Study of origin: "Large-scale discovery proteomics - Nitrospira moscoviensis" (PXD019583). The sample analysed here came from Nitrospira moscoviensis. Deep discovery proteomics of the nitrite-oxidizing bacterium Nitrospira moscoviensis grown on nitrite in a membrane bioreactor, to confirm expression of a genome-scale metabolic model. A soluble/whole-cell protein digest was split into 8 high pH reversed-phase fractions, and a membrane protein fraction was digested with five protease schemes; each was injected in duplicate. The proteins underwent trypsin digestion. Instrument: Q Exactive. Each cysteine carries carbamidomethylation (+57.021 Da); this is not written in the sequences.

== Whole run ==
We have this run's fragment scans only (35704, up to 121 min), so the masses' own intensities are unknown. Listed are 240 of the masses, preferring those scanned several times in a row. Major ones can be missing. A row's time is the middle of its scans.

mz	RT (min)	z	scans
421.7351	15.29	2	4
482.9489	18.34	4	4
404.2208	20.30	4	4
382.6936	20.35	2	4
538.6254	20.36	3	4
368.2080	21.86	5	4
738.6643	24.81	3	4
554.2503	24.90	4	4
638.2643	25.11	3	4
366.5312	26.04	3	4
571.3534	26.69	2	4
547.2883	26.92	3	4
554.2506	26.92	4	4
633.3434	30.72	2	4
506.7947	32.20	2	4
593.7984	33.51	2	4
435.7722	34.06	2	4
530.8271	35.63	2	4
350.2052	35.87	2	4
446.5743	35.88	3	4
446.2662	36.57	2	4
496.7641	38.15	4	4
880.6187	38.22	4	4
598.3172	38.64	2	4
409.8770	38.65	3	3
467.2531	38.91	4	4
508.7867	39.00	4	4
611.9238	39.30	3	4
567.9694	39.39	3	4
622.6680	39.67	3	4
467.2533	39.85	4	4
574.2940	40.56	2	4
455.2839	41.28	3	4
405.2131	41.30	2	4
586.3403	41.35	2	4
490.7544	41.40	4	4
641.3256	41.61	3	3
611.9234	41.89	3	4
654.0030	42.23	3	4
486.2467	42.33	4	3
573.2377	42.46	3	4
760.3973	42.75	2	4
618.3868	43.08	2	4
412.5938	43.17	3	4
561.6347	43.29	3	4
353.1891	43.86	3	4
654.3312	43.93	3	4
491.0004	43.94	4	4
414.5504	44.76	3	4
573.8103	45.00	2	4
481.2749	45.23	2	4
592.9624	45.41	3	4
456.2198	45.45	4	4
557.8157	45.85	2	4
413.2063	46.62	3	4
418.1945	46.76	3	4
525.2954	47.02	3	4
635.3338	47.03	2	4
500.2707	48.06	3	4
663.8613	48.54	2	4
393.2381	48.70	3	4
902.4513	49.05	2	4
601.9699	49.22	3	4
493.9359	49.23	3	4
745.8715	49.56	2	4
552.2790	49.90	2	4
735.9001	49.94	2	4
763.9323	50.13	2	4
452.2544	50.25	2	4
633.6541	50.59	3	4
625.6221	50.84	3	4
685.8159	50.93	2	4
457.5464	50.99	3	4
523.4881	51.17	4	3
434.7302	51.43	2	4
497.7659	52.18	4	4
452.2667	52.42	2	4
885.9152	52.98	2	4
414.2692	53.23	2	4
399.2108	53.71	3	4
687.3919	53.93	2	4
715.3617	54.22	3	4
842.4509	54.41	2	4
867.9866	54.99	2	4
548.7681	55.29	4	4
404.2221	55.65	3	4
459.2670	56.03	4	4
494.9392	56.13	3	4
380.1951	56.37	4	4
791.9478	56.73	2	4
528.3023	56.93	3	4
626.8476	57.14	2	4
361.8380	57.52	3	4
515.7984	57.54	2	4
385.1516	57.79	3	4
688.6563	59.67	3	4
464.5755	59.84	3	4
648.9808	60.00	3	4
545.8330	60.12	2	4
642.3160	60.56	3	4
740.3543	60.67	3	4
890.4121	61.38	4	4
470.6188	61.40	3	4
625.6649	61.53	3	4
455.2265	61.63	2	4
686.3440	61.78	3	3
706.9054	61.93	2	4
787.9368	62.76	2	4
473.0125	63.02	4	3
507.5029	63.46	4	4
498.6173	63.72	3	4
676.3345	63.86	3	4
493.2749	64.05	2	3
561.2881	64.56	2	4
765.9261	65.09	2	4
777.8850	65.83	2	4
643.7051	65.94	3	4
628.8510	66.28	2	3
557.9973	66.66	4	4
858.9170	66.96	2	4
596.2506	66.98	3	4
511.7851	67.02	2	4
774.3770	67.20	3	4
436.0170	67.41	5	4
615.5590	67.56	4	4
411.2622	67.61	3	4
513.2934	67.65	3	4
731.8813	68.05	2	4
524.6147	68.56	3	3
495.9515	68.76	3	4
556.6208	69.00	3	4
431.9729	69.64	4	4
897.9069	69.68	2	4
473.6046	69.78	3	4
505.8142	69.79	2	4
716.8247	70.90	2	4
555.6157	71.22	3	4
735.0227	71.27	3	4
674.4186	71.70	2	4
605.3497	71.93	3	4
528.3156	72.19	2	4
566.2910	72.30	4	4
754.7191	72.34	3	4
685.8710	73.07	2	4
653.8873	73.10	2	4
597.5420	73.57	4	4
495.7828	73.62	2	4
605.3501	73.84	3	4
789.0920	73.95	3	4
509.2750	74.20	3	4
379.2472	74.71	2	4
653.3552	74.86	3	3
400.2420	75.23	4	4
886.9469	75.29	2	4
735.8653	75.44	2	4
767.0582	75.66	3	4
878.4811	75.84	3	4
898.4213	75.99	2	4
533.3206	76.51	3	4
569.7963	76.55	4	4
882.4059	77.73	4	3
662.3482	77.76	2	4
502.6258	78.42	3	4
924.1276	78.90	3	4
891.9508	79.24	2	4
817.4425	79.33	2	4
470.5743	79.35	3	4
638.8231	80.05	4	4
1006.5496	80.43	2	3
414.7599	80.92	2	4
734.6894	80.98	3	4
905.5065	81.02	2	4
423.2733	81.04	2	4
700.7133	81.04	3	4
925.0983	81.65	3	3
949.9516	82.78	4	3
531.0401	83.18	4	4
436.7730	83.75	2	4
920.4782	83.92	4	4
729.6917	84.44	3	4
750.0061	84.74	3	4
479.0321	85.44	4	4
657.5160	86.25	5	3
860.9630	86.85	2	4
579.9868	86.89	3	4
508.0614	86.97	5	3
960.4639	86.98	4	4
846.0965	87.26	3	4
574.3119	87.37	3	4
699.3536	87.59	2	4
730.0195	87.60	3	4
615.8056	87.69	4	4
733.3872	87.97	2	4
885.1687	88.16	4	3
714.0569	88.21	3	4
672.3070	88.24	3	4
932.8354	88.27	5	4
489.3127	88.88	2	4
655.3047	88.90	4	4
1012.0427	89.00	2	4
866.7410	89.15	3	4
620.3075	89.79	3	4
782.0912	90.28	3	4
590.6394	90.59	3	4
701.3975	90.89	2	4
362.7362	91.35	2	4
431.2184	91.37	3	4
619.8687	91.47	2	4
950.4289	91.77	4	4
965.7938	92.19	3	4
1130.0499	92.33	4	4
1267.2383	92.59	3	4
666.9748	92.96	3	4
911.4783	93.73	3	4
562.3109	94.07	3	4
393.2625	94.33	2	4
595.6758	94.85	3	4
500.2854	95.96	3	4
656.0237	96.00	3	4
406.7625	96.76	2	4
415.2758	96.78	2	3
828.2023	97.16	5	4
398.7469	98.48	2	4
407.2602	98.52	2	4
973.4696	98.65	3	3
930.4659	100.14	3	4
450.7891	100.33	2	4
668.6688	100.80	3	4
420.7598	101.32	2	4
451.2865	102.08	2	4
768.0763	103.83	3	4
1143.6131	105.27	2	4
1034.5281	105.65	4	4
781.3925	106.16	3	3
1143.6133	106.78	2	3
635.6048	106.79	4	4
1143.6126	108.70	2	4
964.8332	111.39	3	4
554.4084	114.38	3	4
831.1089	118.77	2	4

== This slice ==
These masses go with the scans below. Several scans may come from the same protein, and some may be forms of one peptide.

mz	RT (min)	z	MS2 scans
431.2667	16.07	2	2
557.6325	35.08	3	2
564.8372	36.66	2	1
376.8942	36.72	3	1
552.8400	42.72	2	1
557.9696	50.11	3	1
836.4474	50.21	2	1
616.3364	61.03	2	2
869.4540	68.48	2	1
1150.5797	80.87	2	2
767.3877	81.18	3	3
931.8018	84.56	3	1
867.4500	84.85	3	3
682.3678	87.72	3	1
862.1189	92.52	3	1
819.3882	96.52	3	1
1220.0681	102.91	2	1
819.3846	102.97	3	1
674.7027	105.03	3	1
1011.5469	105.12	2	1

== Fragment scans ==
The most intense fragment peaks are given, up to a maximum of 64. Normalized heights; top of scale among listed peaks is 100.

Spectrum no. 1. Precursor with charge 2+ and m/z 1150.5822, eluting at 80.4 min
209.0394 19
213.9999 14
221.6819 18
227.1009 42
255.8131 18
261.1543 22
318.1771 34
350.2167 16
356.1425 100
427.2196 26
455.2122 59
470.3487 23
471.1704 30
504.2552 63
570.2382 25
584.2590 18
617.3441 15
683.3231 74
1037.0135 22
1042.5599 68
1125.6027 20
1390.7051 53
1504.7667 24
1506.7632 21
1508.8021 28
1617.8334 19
Candidates, best first: {"IDPEEVINPNHPNLTIWGNK": "99%"}
From: 2-oxoglutarate:ferredoxin oxidoreductase delta subunit (forD, A0A0K2G932)
Fragment annotation: internal PE at 227.10, y2 at 261.15, y3 at 318.18, internal PEE at 356.14, a4 at 427.22, b4 at 455.21, internal DPEE at 471.17, y4 at 504.26, b5 at 584.26, y5 at 617.34, b6 at 683.32, y9 at 1042.56, y12 at 1390.71, y13 at 1504.77, y14 at 1617.83

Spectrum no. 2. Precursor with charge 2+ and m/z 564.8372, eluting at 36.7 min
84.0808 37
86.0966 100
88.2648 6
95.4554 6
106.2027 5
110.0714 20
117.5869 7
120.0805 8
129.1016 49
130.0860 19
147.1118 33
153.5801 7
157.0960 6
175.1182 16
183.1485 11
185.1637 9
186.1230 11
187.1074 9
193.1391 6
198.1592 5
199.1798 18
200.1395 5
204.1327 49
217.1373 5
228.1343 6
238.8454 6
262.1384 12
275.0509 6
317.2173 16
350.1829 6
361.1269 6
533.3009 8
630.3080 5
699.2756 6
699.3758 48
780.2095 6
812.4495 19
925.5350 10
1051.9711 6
Candidates, best first: {"LRQVSDILGK": "90%"}
From: Lon protease (lon, A0A0K2GGH6)
Fragment annotation: imm. K-NH3 at 84.08, imm. L/I at 86.10, y1-H2O at 129.10, y1-NH3 at 130.09, y1 at 147.11, y2-H2O at 186.12, y2-NH3 at 187.11, internal QV-CO at 200.14, y2 at 204.13, internal QV at 228.13, y3 at 317.22, b6 at 699.38, b7 at 812.45, b8 at 925.54

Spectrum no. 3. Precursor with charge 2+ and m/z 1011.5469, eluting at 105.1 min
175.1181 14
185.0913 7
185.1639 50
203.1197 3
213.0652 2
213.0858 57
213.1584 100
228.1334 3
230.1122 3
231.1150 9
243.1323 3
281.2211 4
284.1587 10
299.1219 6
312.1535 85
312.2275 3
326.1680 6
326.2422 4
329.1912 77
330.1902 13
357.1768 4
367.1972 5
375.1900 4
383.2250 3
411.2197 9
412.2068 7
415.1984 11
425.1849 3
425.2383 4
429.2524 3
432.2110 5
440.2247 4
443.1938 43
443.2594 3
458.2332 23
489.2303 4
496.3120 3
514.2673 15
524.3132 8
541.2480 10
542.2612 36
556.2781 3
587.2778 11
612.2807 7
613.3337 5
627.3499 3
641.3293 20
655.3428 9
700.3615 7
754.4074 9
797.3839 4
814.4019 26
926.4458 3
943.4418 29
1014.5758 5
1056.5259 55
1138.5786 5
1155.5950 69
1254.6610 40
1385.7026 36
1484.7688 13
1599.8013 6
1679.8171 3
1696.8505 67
Candidates, best first: {"VLIPDVMVVIENLEEPGR": "99%"}
From: Lon protease (lon, A0A0K2GGH6)
Fragment annotation: y1 at 175.12, internal PD-CO at 185.09, a2 at 185.16, internal VM-CO at 203.12, internal PD at 213.09, b2 at 213.16, internal NL at 228.13, internal VM at 231.12, internal IE at 243.13, internal PDV at 312.15, internal VVI at 312.23, internal IPD at 326.17, b3 at 326.24, y3 at 329.19, internal IEN at 357.18, internal IPDV at 425.24, internal VMVV at 429.25, y4-H2O at 440.22, internal PDVM at 443.19, y4 at 458.23, internal PDVMV at 542.26, y5 at 587.28, internal PDVMVV at 641.33, y6 at 700.36, y7 at 814.40, y8 at 943.44, y9 at 1056.53, y10-NH3 at 1138.58, y10 at 1155.60, y11 at 1254.66, y12 at 1385.70, y13 at 1484.77, y14 at 1599.80, y15-NH3 at 1679.82, y15 at 1696.85

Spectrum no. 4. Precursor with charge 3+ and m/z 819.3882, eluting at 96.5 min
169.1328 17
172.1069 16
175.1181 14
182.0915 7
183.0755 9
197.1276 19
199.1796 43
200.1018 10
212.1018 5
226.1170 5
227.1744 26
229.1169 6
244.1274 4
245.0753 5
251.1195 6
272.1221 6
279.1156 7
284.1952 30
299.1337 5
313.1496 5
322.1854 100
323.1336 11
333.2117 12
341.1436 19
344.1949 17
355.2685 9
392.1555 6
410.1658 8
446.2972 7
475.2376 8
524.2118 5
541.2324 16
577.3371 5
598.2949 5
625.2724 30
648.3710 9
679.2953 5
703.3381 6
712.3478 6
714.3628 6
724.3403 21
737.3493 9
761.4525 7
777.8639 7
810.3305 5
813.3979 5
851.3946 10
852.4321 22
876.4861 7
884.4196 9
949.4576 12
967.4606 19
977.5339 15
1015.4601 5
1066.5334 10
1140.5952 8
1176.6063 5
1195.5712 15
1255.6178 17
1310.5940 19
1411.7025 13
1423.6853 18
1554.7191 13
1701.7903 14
Candidates, best first: {"QAGTSNPVFMLDEVDKVGMDFR": "99%"}
From: Lon protease (lon, A0A0K2GGH6)
Fragment annotation: internal PV-CO at 169.13, a2 at 172.11, y1 at 175.12, b2-H2O at 182.09, b2-NH3 at 183.08, internal PV at 197.13, b2 at 200.10, internal NP at 212.10, internal LD at 229.12, internal DK at 244.13, internal DE at 245.08, internal FM-CO at 251.12, internal FM at 279.12, internal SNP at 299.13, y2 at 322.19, b4-NH3 at 341.14, internal PVF at 344.19, internal PVFM at 475.24, b6-H2O at 541.23, y10++ at 598.29, y5 at 625.27, y12-H2O++ at 703.34, y12++ at 712.35, y6 at 724.34, b8-H2O at 737.35, y13++ at 777.86, y14++ at 851.39, y7 at 852.43, b9-H2O at 884.42, y16++ at 949.46, y8 at 967.46, b10-H2O at 1015.46, y9 at 1066.53, y10 at 1195.57, y11 at 1310.59, y12 at 1423.69, y13 at 1554.72, y14 at 1701.79
Likely co-fragmented peptide: LLGVDYTDIAMLSVK [z=2] - b2 at 227.17, b3 at 284.20, y3 at 333.21, y4 at 446.30, y5 at 577.34, y6 at 648.37, y7 at 761.45, y8 at 876.49, y9 at 977.53, y10 at 1140.60, y11 at 1255.62, y13 at 1411.70

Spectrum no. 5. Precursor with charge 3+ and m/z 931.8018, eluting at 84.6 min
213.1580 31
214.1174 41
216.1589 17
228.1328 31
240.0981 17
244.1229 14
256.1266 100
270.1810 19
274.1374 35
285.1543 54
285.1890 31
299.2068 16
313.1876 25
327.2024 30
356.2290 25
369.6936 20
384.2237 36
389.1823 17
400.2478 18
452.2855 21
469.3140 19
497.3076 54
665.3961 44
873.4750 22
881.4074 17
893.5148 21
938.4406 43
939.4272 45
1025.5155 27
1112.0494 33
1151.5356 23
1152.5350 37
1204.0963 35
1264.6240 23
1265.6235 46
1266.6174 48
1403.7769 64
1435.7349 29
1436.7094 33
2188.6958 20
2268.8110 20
Candidates, best first: {"SSVINAGDGWHEHPTQALLDLYTIR": "90%"}
From: Aspartate carbamoyltransferase (pyrB, A0A0K2GFI1)
Fragment annotation: b3-H2O at 256.13, b3 at 274.14, internal QAL at 313.19, internal VIN at 327.20, y5 at 665.40, y7 at 893.51, y17++ at 1025.52, y21++ at 1204.10, y12 at 1403.78

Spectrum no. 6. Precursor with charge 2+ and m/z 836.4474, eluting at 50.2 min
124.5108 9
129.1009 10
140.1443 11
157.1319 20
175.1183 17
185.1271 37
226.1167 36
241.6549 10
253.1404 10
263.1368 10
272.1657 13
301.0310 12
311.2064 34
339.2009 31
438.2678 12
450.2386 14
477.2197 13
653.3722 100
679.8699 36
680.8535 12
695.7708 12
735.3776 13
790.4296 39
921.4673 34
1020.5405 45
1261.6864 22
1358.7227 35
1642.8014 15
Candidates, best first: {"LAEPGAIVMHPGPINR": "99%"}
From: Aspartate carbamoyltransferase (pyrB, A0A0K2GFI1)
Fragment annotation: a2 at 157.13, y1 at 175.12, b2 at 185.13, internal PGA at 226.12, internal PGAI at 339.20, internal PGAIV at 438.27, b5-H2O at 450.24, y6 at 653.37, y13++ at 679.87, y14-H2O++ at 735.38, y7 at 790.43, y8 at 921.47, y9 at 1020.54, y12 at 1261.69, y13 at 1358.72

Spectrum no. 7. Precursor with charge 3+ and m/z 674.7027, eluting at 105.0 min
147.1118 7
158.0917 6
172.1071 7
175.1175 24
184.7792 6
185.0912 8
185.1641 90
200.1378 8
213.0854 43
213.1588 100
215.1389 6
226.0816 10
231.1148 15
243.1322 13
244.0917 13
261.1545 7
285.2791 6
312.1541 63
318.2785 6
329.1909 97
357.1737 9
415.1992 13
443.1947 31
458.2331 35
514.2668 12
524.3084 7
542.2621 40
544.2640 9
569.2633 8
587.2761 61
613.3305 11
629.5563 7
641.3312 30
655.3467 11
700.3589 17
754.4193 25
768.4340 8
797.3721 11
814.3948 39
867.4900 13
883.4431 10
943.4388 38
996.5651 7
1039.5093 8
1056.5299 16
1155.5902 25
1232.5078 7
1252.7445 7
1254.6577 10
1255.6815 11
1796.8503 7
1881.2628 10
The same neutral mass as scan 3, at another charge and at about the same time. Recurring here: that scan's y4, y5, y6, y7, y8, y9, y10 and y11.
Candidates, best first: {"VLIPDVMVVIENLEEPGR": "99%"}
From: Lon protease (lon, A0A0K2GGH6)
Fragment annotation: y1-NH3 at 158.09, y1 at 175.12, internal PD-CO at 185.09, a2 at 185.16, internal PD at 213.09, b2 at 213.16, internal IE-CO at 215.14, internal EN-H2O at 226.08, internal VM at 231.11, internal IE at 243.13, internal EN at 244.09, internal PDV at 312.15, y3 at 329.19, internal IEN at 357.17, internal PDVM at 443.19, y4 at 458.23, internal PDVMV at 542.26, y5-H2O at 569.26, y5 at 587.28, internal PDVMVV at 641.33, y6 at 700.36, b7 at 768.43, y7-NH3 at 797.37, y7 at 814.39, b8 at 867.49, y8 at 943.44, y9-NH3 at 1039.51, y9 at 1056.53, y10 at 1155.59, y11 at 1254.66

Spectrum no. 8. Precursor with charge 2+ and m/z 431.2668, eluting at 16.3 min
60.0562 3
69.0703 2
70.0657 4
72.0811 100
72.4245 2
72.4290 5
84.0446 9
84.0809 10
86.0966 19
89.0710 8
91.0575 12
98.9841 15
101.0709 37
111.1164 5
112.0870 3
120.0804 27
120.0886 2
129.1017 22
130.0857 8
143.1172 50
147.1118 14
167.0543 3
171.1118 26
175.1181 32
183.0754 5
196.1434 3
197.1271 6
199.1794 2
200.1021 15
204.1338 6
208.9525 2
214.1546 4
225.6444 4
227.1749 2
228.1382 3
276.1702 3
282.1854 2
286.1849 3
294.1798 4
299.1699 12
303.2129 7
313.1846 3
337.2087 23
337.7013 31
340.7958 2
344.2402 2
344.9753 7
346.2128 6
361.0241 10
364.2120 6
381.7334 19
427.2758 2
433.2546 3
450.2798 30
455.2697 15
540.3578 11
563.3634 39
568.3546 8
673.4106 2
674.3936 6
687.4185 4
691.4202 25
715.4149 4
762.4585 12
Candidates, best first: {"VAQIFKR": "99%"}
From: 2-oxoglutarate:ferredoxin oxidoreductase delta subunit (forD, A0A0K2G932)
Fragment annotation: imm. V at 72.08, imm. Q-NH3 at 84.04, imm. K-NH3 at 84.08, imm. L/I at 86.10, imm. Q at 101.07, imm. R-NH3 at 112.09, imm. F at 120.08, a2 at 143.12, b2 at 171.11, y1 at 175.12, internal AQ at 200.10, internal FK at 276.17, y4++ at 282.19, y2-NH3 at 286.18, b3 at 299.17, y2 at 303.21, internal AQI at 313.18, y5-NH3++ at 337.70, y5++ at 346.21, y6++ at 381.73, y3-NH3 at 433.25, y3 at 450.28, y4 at 563.36, y5-NH3 at 674.39, b6 at 687.42, y5 at 691.42, y6 at 762.46

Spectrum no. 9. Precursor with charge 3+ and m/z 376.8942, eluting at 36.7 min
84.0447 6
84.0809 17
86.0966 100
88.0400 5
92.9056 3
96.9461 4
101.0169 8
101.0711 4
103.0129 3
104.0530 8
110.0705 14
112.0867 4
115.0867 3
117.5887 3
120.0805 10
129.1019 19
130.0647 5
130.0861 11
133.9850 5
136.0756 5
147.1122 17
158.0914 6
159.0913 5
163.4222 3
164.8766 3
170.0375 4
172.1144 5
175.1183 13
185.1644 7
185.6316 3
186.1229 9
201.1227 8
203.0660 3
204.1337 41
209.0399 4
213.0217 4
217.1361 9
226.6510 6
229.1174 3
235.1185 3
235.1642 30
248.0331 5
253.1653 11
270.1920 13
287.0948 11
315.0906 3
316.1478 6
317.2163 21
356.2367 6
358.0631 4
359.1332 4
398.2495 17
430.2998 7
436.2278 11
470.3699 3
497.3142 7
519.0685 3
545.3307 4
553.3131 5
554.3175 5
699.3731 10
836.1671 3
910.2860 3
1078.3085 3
Same neutral mass as scan 2, in a different charge state and at about the same time. Recurring here: scan 2's b6, y1, y2 and y3.
Candidates, best first: {"LRQVSDILGK": "99%"}
From: Lon protease (lon, A0A0K2GGH6)
Fragment annotation: imm. Q-NH3 at 84.04, imm. K-NH3 at 84.08, imm. L/I at 86.10, imm. D at 88.04, imm. Q at 101.07, imm. R-NH3 at 112.09, y1-H2O at 129.10, y1-NH3 at 130.09, y1 at 147.11, y2-H2O at 186.12, internal DI-CO at 201.12, internal SD at 203.07, y2 at 204.13, internal DI at 229.12, b2-NH3 at 253.17, b2 at 270.19, internal SDI at 316.15, y3 at 317.22, b3 at 398.25, y4 at 430.30, b4 at 497.31, y5 at 545.33, b6 at 699.37

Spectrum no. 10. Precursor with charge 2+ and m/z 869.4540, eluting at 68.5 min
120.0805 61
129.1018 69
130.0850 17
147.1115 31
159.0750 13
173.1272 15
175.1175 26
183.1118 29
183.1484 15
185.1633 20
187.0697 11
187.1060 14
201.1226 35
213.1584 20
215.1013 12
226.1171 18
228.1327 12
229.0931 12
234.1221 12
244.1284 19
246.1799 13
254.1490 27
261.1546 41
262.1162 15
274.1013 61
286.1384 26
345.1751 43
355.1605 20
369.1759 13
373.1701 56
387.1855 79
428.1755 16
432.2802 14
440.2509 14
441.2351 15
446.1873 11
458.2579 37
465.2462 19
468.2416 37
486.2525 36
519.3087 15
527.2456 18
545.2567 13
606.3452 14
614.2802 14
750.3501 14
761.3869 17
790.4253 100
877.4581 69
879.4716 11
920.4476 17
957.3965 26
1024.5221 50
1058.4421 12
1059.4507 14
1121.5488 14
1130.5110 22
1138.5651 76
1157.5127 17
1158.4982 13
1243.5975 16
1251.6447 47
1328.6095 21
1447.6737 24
Candidates, best first: {"LSADVINFSPSSSSVVK picked at isotope +1": "99%"}
From: Aspartate carbamoyltransferase (pyrB, A0A0K2GFI1)
Fragment annotation: imm. F at 120.08, y1-H2O at 129.10, y1-NH3 at 130.09, y1 at 147.11, internal SA at 159.08, a2 at 173.13, b2-H2O at 183.11, internal VI-CO at 185.16, internal AD at 187.07, internal SV at 187.11, b2 at 201.12, internal VI at 213.16, internal DV at 215.10, internal IN at 228.13, internal NF-CO at 234.12, y2 at 246.18, b3-H2O at 254.15, internal NF at 262.12, internal SAD at 274.10, internal ADV at 286.14, b4-H2O at 369.18, internal SADV at 373.17, b4 at 387.19, y4 at 432.28, internal PSSSS at 446.19, a5 at 458.26, b5-H2O at 468.24, b5 at 486.25, y5 at 519.31, internal PSSSSV at 545.26, y6 at 606.35, y8 at 790.43, y9 at 877.46, y10 at 1024.52, y11-NH3 at 1121.55, y11 at 1138.57, y12 at 1251.64

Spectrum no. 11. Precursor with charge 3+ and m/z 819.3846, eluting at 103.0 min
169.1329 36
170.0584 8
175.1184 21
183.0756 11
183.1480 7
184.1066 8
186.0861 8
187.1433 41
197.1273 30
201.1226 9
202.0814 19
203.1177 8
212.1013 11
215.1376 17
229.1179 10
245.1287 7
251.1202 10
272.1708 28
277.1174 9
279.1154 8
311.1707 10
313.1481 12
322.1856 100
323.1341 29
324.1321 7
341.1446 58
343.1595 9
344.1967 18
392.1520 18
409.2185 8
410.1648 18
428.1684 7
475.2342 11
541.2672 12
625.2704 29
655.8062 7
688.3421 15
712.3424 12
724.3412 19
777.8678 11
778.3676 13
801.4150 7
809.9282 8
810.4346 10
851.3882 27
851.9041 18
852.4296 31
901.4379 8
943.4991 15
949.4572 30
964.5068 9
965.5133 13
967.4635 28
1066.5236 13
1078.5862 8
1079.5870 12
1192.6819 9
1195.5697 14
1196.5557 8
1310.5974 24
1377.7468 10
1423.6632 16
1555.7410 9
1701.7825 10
Same precursor as scan 4, but 6 min later. Recurring here: scan 4's y10, y11, y12, y12++, y13++, y14, y14++ and y16++.
Candidates, best first: {"QAGTSNPVFMLDEVDKVGMDFR": "99%"}
From: Lon protease (lon, A0A0K2GGH6)
Fragment annotation: internal PV-CO at 169.13, y1 at 175.12, b2-NH3 at 183.08, internal NP-CO at 184.11, internal PV at 197.13, internal LD-CO at 201.12, internal SN at 202.08, internal NP at 212.10, internal LD at 229.12, internal ML at 245.13, internal FM-CO at 251.12, internal FM at 279.12, internal NPV at 311.17, y2 at 322.19, b4-NH3 at 341.14, internal PVF at 344.20, b5-NH3 at 428.17, y8-H2O++ at 475.23, y5 at 625.27, y11++ at 655.81, y12++ at 712.34, y6 at 724.34, y13++ at 777.87, y13++ isotope at 778.37, y14++ at 851.39, y7 at 852.43, y16++ at 949.46, y8 at 967.46, y9 at 1066.52, y10 at 1195.57, y11 at 1310.60, y12 at 1423.66, y14 at 1701.78

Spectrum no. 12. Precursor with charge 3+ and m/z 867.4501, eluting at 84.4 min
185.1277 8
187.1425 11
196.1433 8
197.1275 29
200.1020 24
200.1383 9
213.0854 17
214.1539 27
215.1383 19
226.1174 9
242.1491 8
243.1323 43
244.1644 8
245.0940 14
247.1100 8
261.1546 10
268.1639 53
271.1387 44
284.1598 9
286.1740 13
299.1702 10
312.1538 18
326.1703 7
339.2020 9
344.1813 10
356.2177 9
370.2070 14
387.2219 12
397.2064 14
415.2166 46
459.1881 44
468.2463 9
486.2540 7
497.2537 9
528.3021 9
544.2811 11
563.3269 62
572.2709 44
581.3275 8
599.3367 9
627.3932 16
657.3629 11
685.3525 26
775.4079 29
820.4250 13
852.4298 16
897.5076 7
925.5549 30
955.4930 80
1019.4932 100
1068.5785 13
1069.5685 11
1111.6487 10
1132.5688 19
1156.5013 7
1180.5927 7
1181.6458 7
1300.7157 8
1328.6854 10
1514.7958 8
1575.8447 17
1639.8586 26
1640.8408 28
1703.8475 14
Candidates, best first: {"ATLEIAAQVPDVM[+15.9949]IIPM[+15.9949]PDYRPK": "90%"}
From: 2-oxoglutarate:ferredoxin oxidoreductase delta subunit (forD, A0A0K2G932)
Fragment annotation: y2 at 244.16, b3-H2O at 268.16, internal AAQ at 271.14, b3 at 286.17, internal AQV at 299.17, internal VPD at 312.15, internal TLE-H2O at 326.17, internal TLE at 344.18, internal LEI at 356.22, internal AAQV at 370.21, a4 at 387.22, b4-H2O at 397.21, b4 at 415.22, internal PDVM[+15.9949] at 459.19, b5 at 528.30, y4 at 563.33, internal PDVM[+15.9949]I at 572.27, b6-H2O at 581.33, b6 at 599.34, internal PDVM[+15.9949]II at 685.35, y6 at 775.41, y14-CH4SO++ at 820.43, y14++ at 852.43, b9 at 897.51, y8-CH4SO at 955.49, y8 at 1019.49, y9-CH4SO at 1068.58, y9 at 1132.57, y14 at 1703.85

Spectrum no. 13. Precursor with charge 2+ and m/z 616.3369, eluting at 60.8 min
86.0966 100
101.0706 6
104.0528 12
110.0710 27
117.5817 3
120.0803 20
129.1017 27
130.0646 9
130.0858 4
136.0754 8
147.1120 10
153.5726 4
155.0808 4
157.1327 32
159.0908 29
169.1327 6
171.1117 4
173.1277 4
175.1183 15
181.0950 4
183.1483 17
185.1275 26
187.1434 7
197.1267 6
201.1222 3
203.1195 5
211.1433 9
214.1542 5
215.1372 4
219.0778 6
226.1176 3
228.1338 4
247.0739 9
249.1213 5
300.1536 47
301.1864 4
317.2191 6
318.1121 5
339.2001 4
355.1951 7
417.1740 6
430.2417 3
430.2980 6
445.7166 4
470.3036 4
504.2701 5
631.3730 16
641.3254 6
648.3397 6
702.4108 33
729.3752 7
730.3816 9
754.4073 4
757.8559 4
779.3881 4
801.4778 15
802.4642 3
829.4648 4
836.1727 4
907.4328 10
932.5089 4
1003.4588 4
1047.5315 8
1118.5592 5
Candidates, best first: {"LADMVASNLGLK": "99%"}
From: Lon protease (lon, A0A0K2GGH6)
Fragment annotation: imm. L/I at 86.10, imm. M at 104.05, y1-H2O at 129.10, y1-NH3 at 130.09, y1 at 147.11, a2 at 157.13, internal VA at 171.11, b2 at 185.13, internal DM-CO at 219.08, internal NL at 228.13, internal DM at 247.07, b3 at 300.15, y3 at 317.22, internal ADM at 318.11, y4 at 430.30, y6 at 631.37, y7 at 702.41, y8 at 801.48, y9 at 932.51

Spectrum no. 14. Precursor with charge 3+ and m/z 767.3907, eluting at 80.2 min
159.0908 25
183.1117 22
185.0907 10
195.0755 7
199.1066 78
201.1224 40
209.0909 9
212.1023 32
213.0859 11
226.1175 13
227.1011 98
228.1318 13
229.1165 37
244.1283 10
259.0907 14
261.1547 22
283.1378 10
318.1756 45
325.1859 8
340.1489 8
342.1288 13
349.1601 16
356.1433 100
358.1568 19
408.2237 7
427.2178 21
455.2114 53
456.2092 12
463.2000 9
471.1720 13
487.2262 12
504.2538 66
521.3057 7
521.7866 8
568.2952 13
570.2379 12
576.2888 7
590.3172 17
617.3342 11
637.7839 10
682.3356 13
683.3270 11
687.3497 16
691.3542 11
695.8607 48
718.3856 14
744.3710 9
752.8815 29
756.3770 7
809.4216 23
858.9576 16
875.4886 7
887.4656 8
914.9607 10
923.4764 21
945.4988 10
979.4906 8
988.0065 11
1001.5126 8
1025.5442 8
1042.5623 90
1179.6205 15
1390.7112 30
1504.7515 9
The same neutral mass as scan 1, at another charge and at about the same time. The peaks in common include scan 1's b6, y2, y3, y4, y5, y9, y12 and y13.
Candidates, best first: {"IDPEEVINPNHPNLTIWGNK": "99%"}
From: 2-oxoglutarate:ferredoxin oxidoreductase delta subunit (forD, A0A0K2G932)
Fragment annotation: imm. W at 159.09, internal DP-CO at 185.09, internal PE-CO at 199.11, a2 at 201.12, internal PE-H2O at 209.09, internal NP at 212.10, internal DP at 213.09, internal PE at 227.10, internal IN at 228.13, b2 at 229.12, y2-NH3 at 244.13, internal EE at 259.09, y2 at 261.15, y3 at 318.18, internal INP at 325.19, internal EEV-H2O at 340.15, internal DPE at 342.13, internal PNH at 349.16, internal PEE at 356.14, internal EEV at 358.16, a4 at 427.22, b4 at 455.21, internal NPNH at 463.20, internal DPEE at 471.17, y4-NH3 at 487.23, y4 at 504.25, y9++ at 521.79, internal PEEVI at 568.30, y10++ at 590.32, y5 at 617.33, internal PEEVIN at 682.34, b6 at 683.33, y12-NH3++ at 687.35, y18+++ at 691.35, y12++ at 695.86, y6 at 718.39, y13-NH3++ at 744.37, y13++ at 752.88, y14++ at 809.42, y15++ at 858.96, y16-NH3++ at 914.96, y16++ at 923.48, y8 at 945.50, y17-NH3++ at 979.49, y17++ at 988.01, y9-NH3 at 1025.54, y9 at 1042.56, y10 at 1179.62, y12 at 1390.71, y13 at 1504.75

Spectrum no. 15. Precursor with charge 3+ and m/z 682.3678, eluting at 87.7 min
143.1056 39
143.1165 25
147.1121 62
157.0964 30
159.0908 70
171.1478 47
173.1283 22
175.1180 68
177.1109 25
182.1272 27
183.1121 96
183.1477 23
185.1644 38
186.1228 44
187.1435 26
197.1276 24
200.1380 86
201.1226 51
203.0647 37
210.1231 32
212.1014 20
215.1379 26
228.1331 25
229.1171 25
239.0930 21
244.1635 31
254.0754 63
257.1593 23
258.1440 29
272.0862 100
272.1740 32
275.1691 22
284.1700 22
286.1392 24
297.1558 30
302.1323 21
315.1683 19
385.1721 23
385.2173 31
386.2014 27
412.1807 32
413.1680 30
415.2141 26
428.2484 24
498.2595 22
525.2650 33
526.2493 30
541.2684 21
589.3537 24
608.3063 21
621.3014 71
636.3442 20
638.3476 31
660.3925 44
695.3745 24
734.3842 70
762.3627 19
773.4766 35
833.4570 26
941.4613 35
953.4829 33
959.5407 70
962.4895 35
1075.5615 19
Candidates, best first: {"QVSDILGKEIEVLSMQQK": "99%"}
From: Lon protease (lon, A0A0K2GGH6)
Fragment annotation: y1 at 147.11, a2 at 200.14, b2-H2O at 210.12, b2 at 228.13, y2-H2O at 257.16, y2-NH3 at 258.14, y2 at 275.17, b3-H2O at 297.16, internal VSD at 302.13, b3 at 315.17, y3-H2O at 385.22, y3-NH3 at 386.20, b4-H2O at 412.18, b4-NH3 at 413.17, internal VSDI at 415.21, internal LGKE at 428.25, b5-H2O at 525.27, b5-NH3 at 526.25, y5 at 621.30, b6-H2O at 638.35, y12++ at 695.37, y6 at 734.38, y7 at 833.46, b9-NH3 at 953.48, y8 at 962.49, y9 at 1075.56

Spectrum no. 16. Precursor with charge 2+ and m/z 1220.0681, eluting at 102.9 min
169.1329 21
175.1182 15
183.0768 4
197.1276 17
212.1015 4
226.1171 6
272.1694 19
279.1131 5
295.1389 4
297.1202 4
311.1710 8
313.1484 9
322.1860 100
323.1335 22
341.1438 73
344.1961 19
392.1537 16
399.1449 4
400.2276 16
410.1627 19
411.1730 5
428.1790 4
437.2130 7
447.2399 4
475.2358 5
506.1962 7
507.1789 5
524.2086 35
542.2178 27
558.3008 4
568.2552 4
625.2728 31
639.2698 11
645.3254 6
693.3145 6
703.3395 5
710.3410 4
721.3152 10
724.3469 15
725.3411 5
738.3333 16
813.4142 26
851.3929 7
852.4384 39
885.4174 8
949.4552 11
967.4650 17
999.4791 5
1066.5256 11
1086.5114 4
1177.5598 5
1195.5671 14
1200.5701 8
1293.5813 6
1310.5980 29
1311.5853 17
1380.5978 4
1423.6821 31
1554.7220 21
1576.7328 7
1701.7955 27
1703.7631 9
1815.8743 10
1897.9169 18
Relative to scan 11, this peptide measures about 17.01 Da lighter. Recurring here: scan 11's y8, y9, y10, y11, y12, y14, y14++ and y16++.
Candidates, best first: {"[-17.0265]-QAGTSNPVFMLDEVDKVGMDFR": "99%"}
From: Lon protease (lon, A0A0K2GGH6)
Fragment annotation: internal PV-CO at 169.13, y1 at 175.12, b2 at 183.08, internal PV at 197.13, a3 at 212.10, internal FM at 279.11, internal NPV at 311.17, a4 at 313.15, y2 at 322.19, b4-H2O at 323.13, b4 at 341.14, internal PVF at 344.20, b5-H2O at 410.16, b5 at 428.18, y3 at 437.21, internal PVFM at 475.24, b6-H2O at 524.21, b6 at 542.22, y4 at 568.26, y5 at 625.27, b7 at 639.27, y12-H2O++ at 703.34, a8 at 710.34, b8-NH3 at 721.32, y6 at 724.35, b8 at 738.33, y14++ at 851.39, y7 at 852.44, b9 at 885.42, y16++ at 949.46, y8 at 967.47, y9 at 1066.53, y10-H2O at 1177.56, y10 at 1195.57, y11-NH3 at 1293.58, y11 at 1310.60, y12 at 1423.68, y13 at 1554.72, y14 at 1701.80, y16 at 1897.92

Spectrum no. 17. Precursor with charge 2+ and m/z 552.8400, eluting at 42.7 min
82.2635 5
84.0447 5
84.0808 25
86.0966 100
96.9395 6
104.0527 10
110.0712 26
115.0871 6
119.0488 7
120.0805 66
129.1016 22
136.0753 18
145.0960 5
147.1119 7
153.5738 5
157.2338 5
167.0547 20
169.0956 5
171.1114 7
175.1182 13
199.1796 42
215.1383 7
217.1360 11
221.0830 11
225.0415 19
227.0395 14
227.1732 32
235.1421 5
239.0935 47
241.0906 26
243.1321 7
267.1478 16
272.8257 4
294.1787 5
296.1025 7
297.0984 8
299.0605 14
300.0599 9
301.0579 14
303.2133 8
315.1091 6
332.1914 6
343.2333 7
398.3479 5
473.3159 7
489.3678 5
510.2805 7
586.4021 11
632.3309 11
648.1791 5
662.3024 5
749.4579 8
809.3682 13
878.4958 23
Candidates, best first: {"ILEYLAVRK": "99%"}
From: Lon protease (lon, A0A0K2GGH6)
Fragment annotation: imm. E-H2O at 84.04, imm. K-NH3 at 84.08, imm. L/I at 86.10, y1-H2O at 129.10, imm. Y at 136.08, y1 at 147.11, a2 at 199.18, b2 at 227.17, y2 at 303.21, y4 at 473.32, y5 at 586.40, y6 at 749.46, y7 at 878.50

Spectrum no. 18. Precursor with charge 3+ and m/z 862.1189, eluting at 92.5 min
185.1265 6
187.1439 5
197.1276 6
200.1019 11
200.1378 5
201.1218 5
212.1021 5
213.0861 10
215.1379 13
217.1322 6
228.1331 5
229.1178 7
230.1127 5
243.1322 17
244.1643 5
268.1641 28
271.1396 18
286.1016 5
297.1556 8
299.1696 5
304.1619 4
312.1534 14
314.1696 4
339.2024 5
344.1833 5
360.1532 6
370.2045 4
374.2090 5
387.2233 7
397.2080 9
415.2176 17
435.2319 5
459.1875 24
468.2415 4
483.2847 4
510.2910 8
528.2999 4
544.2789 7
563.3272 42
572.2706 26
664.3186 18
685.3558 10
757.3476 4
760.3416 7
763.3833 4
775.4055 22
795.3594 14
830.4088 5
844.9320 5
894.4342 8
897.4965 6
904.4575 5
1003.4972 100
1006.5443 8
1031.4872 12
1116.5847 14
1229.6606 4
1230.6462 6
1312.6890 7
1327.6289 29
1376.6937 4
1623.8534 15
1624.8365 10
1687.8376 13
Compared with scan 12, the neutral mass is about 15.99 Da lighter. Shared peaks include that scan's b4, b5, b9, y2, y4 and y6. Shifted by that mass: scan 12's y8 to 1003.50, y9 to 1116.58, y14 to 1687.84.
Candidates, best first: {"ATLEIAAQVPDVM[+15.9949]IIPMPDYRPK": "90%"}
From: 2-oxoglutarate:ferredoxin oxidoreductase delta subunit (forD, A0A0K2G932)
Fragment annotation: y2 at 244.16, b3-H2O at 268.16, internal AAQ at 271.14, internal AQV at 299.17, internal VPD at 312.15, internal EIA at 314.17, internal AAQV at 370.20, internal M[+15.9949]II at 374.21, a4 at 387.22, b4-H2O at 397.21, b4 at 415.22, internal PDVM[+15.9949] at 459.19, b5-H2O at 510.29, b5 at 528.30, y4 at 563.33, internal PDVM[+15.9949]I at 572.27, internal PDVM[+15.9949]II at 685.36, internal PMPDYR at 760.34, y6 at 775.41, b9 at 897.50, y8 at 1003.50, y9 at 1116.58, y10 at 1229.66, y11 at 1376.69, y14-CH4SO at 1623.85, y14 at 1687.84

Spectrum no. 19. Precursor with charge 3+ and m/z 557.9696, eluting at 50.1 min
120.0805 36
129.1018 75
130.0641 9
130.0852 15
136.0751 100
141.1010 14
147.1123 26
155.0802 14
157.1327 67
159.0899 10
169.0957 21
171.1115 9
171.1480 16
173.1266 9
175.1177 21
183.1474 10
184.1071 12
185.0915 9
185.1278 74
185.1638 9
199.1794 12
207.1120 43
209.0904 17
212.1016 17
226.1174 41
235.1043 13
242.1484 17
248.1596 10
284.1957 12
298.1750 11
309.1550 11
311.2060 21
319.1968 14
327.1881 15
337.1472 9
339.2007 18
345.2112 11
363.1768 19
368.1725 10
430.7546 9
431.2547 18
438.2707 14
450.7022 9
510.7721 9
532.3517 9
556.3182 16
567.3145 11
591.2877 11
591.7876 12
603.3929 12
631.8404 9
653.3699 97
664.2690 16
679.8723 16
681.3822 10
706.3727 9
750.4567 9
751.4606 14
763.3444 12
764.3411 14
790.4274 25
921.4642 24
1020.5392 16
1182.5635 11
Same neutral mass as scan 6, at another charge and at about the same time. Recurring here: scan 6's b2, y1, y6, y7, y8, y9 and y13++.
Candidates, best first: {"LAEPGAIVMHPGPINR": "99%"}
From: Aspartate carbamoyltransferase (pyrB, A0A0K2GFI1)
Fragment annotation: a2 at 157.13, y1 at 175.12, b2 at 185.13, internal PGA at 226.12, internal GAI at 242.15, internal AIV at 284.20, y6++ at 327.19, internal PGAI at 339.20, internal VMH at 368.17, internal PGAIV at 438.27, y9++ at 510.77, y5 at 556.32, y10++ at 567.31, y6 at 653.37, y13++ at 679.87, y7 at 790.43, y8 at 921.46, y9 at 1020.54

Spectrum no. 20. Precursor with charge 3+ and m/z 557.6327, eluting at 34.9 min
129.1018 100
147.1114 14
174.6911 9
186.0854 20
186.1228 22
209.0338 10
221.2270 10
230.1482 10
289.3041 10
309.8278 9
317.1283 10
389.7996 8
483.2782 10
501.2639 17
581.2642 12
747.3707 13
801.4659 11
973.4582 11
Candidates, best first: {"GKGQLTLTGHLGDVM[+15.9949]K": "60%"}
From: Lon protease (lon, A0A0K2GGH6), if the peptide is right
Fragment annotation: y1-H2O at 129.10, y1 at 147.11, b2 at 186.12, y2-CH4SO at 230.15, y5-CH4SO at 501.26, y9 at 973.46

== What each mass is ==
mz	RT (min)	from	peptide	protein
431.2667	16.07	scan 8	VAQIFKR	forD
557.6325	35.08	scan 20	GKGQLTLTGHLGDVM[+15.9949]K (uncertain)	lon, if the peptide is right
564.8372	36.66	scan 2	LRQVSDILGK	lon
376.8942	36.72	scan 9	LRQVSDILGK	lon
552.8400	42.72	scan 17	ILEYLAVRK	lon
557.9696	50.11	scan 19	LAEPGAIVMHPGPINR	pyrB
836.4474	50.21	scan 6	LAEPGAIVMHPGPINR	pyrB
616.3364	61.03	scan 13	LADMVASNLGLK	lon
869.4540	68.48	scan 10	LSADVINFSPSSSSVVK picked at isotope +1	pyrB
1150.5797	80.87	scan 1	IDPEEVINPNHPNLTIWGNK	forD
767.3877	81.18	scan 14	IDPEEVINPNHPNLTIWGNK	forD
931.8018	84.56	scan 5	SSVINAGDGWHEHPTQALLDLYTIR	pyrB
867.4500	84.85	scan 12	ATLEIAAQVPDVM[+15.9949]IIPM[+15.9949]PDYRPK	forD
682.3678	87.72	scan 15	QVSDILGKEIEVLSMQQK	lon
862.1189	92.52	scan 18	ATLEIAAQVPDVM[+15.9949]IIPMPDYRPK	forD
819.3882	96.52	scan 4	QAGTSNPVFMLDEVDKVGMDFR	lon
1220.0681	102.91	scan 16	[-17.0265]-QAGTSNPVFMLDEVDKVGMDFR	lon
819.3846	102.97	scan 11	QAGTSNPVFMLDEVDKVGMDFR	lon
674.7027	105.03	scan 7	VLIPDVMVVIENLEEPGR	lon
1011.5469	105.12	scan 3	VLIPDVMVVIENLEEPGR	lon

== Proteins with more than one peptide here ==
- Scans 1, 8, 12, 14 and 18: 3 peptides of 2-oxoglutarate:ferredoxin oxidoreductase delta subunit (forD, A0A0K2G932). These scans cover residues 88-110, 114-133 and 189-195 of its 256 residues.
- Scans 2, 3, 4, 7, 9, 11, 13, 15, 16 and 17: 6 peptides of Lon protease (lon, A0A0K2GGH6). These scans cover residues 159-188, 205-224, 346-354 and 424-445 of its 835 residues. Scan 20 may belong here too.
- Scans 5, 6, 10 and 19: 3 peptides of Aspartate carbamoyltransferase (pyrB, A0A0K2GFI1). These scans cover residues 70-86, 124-148 and 253-268 of its 306 residues.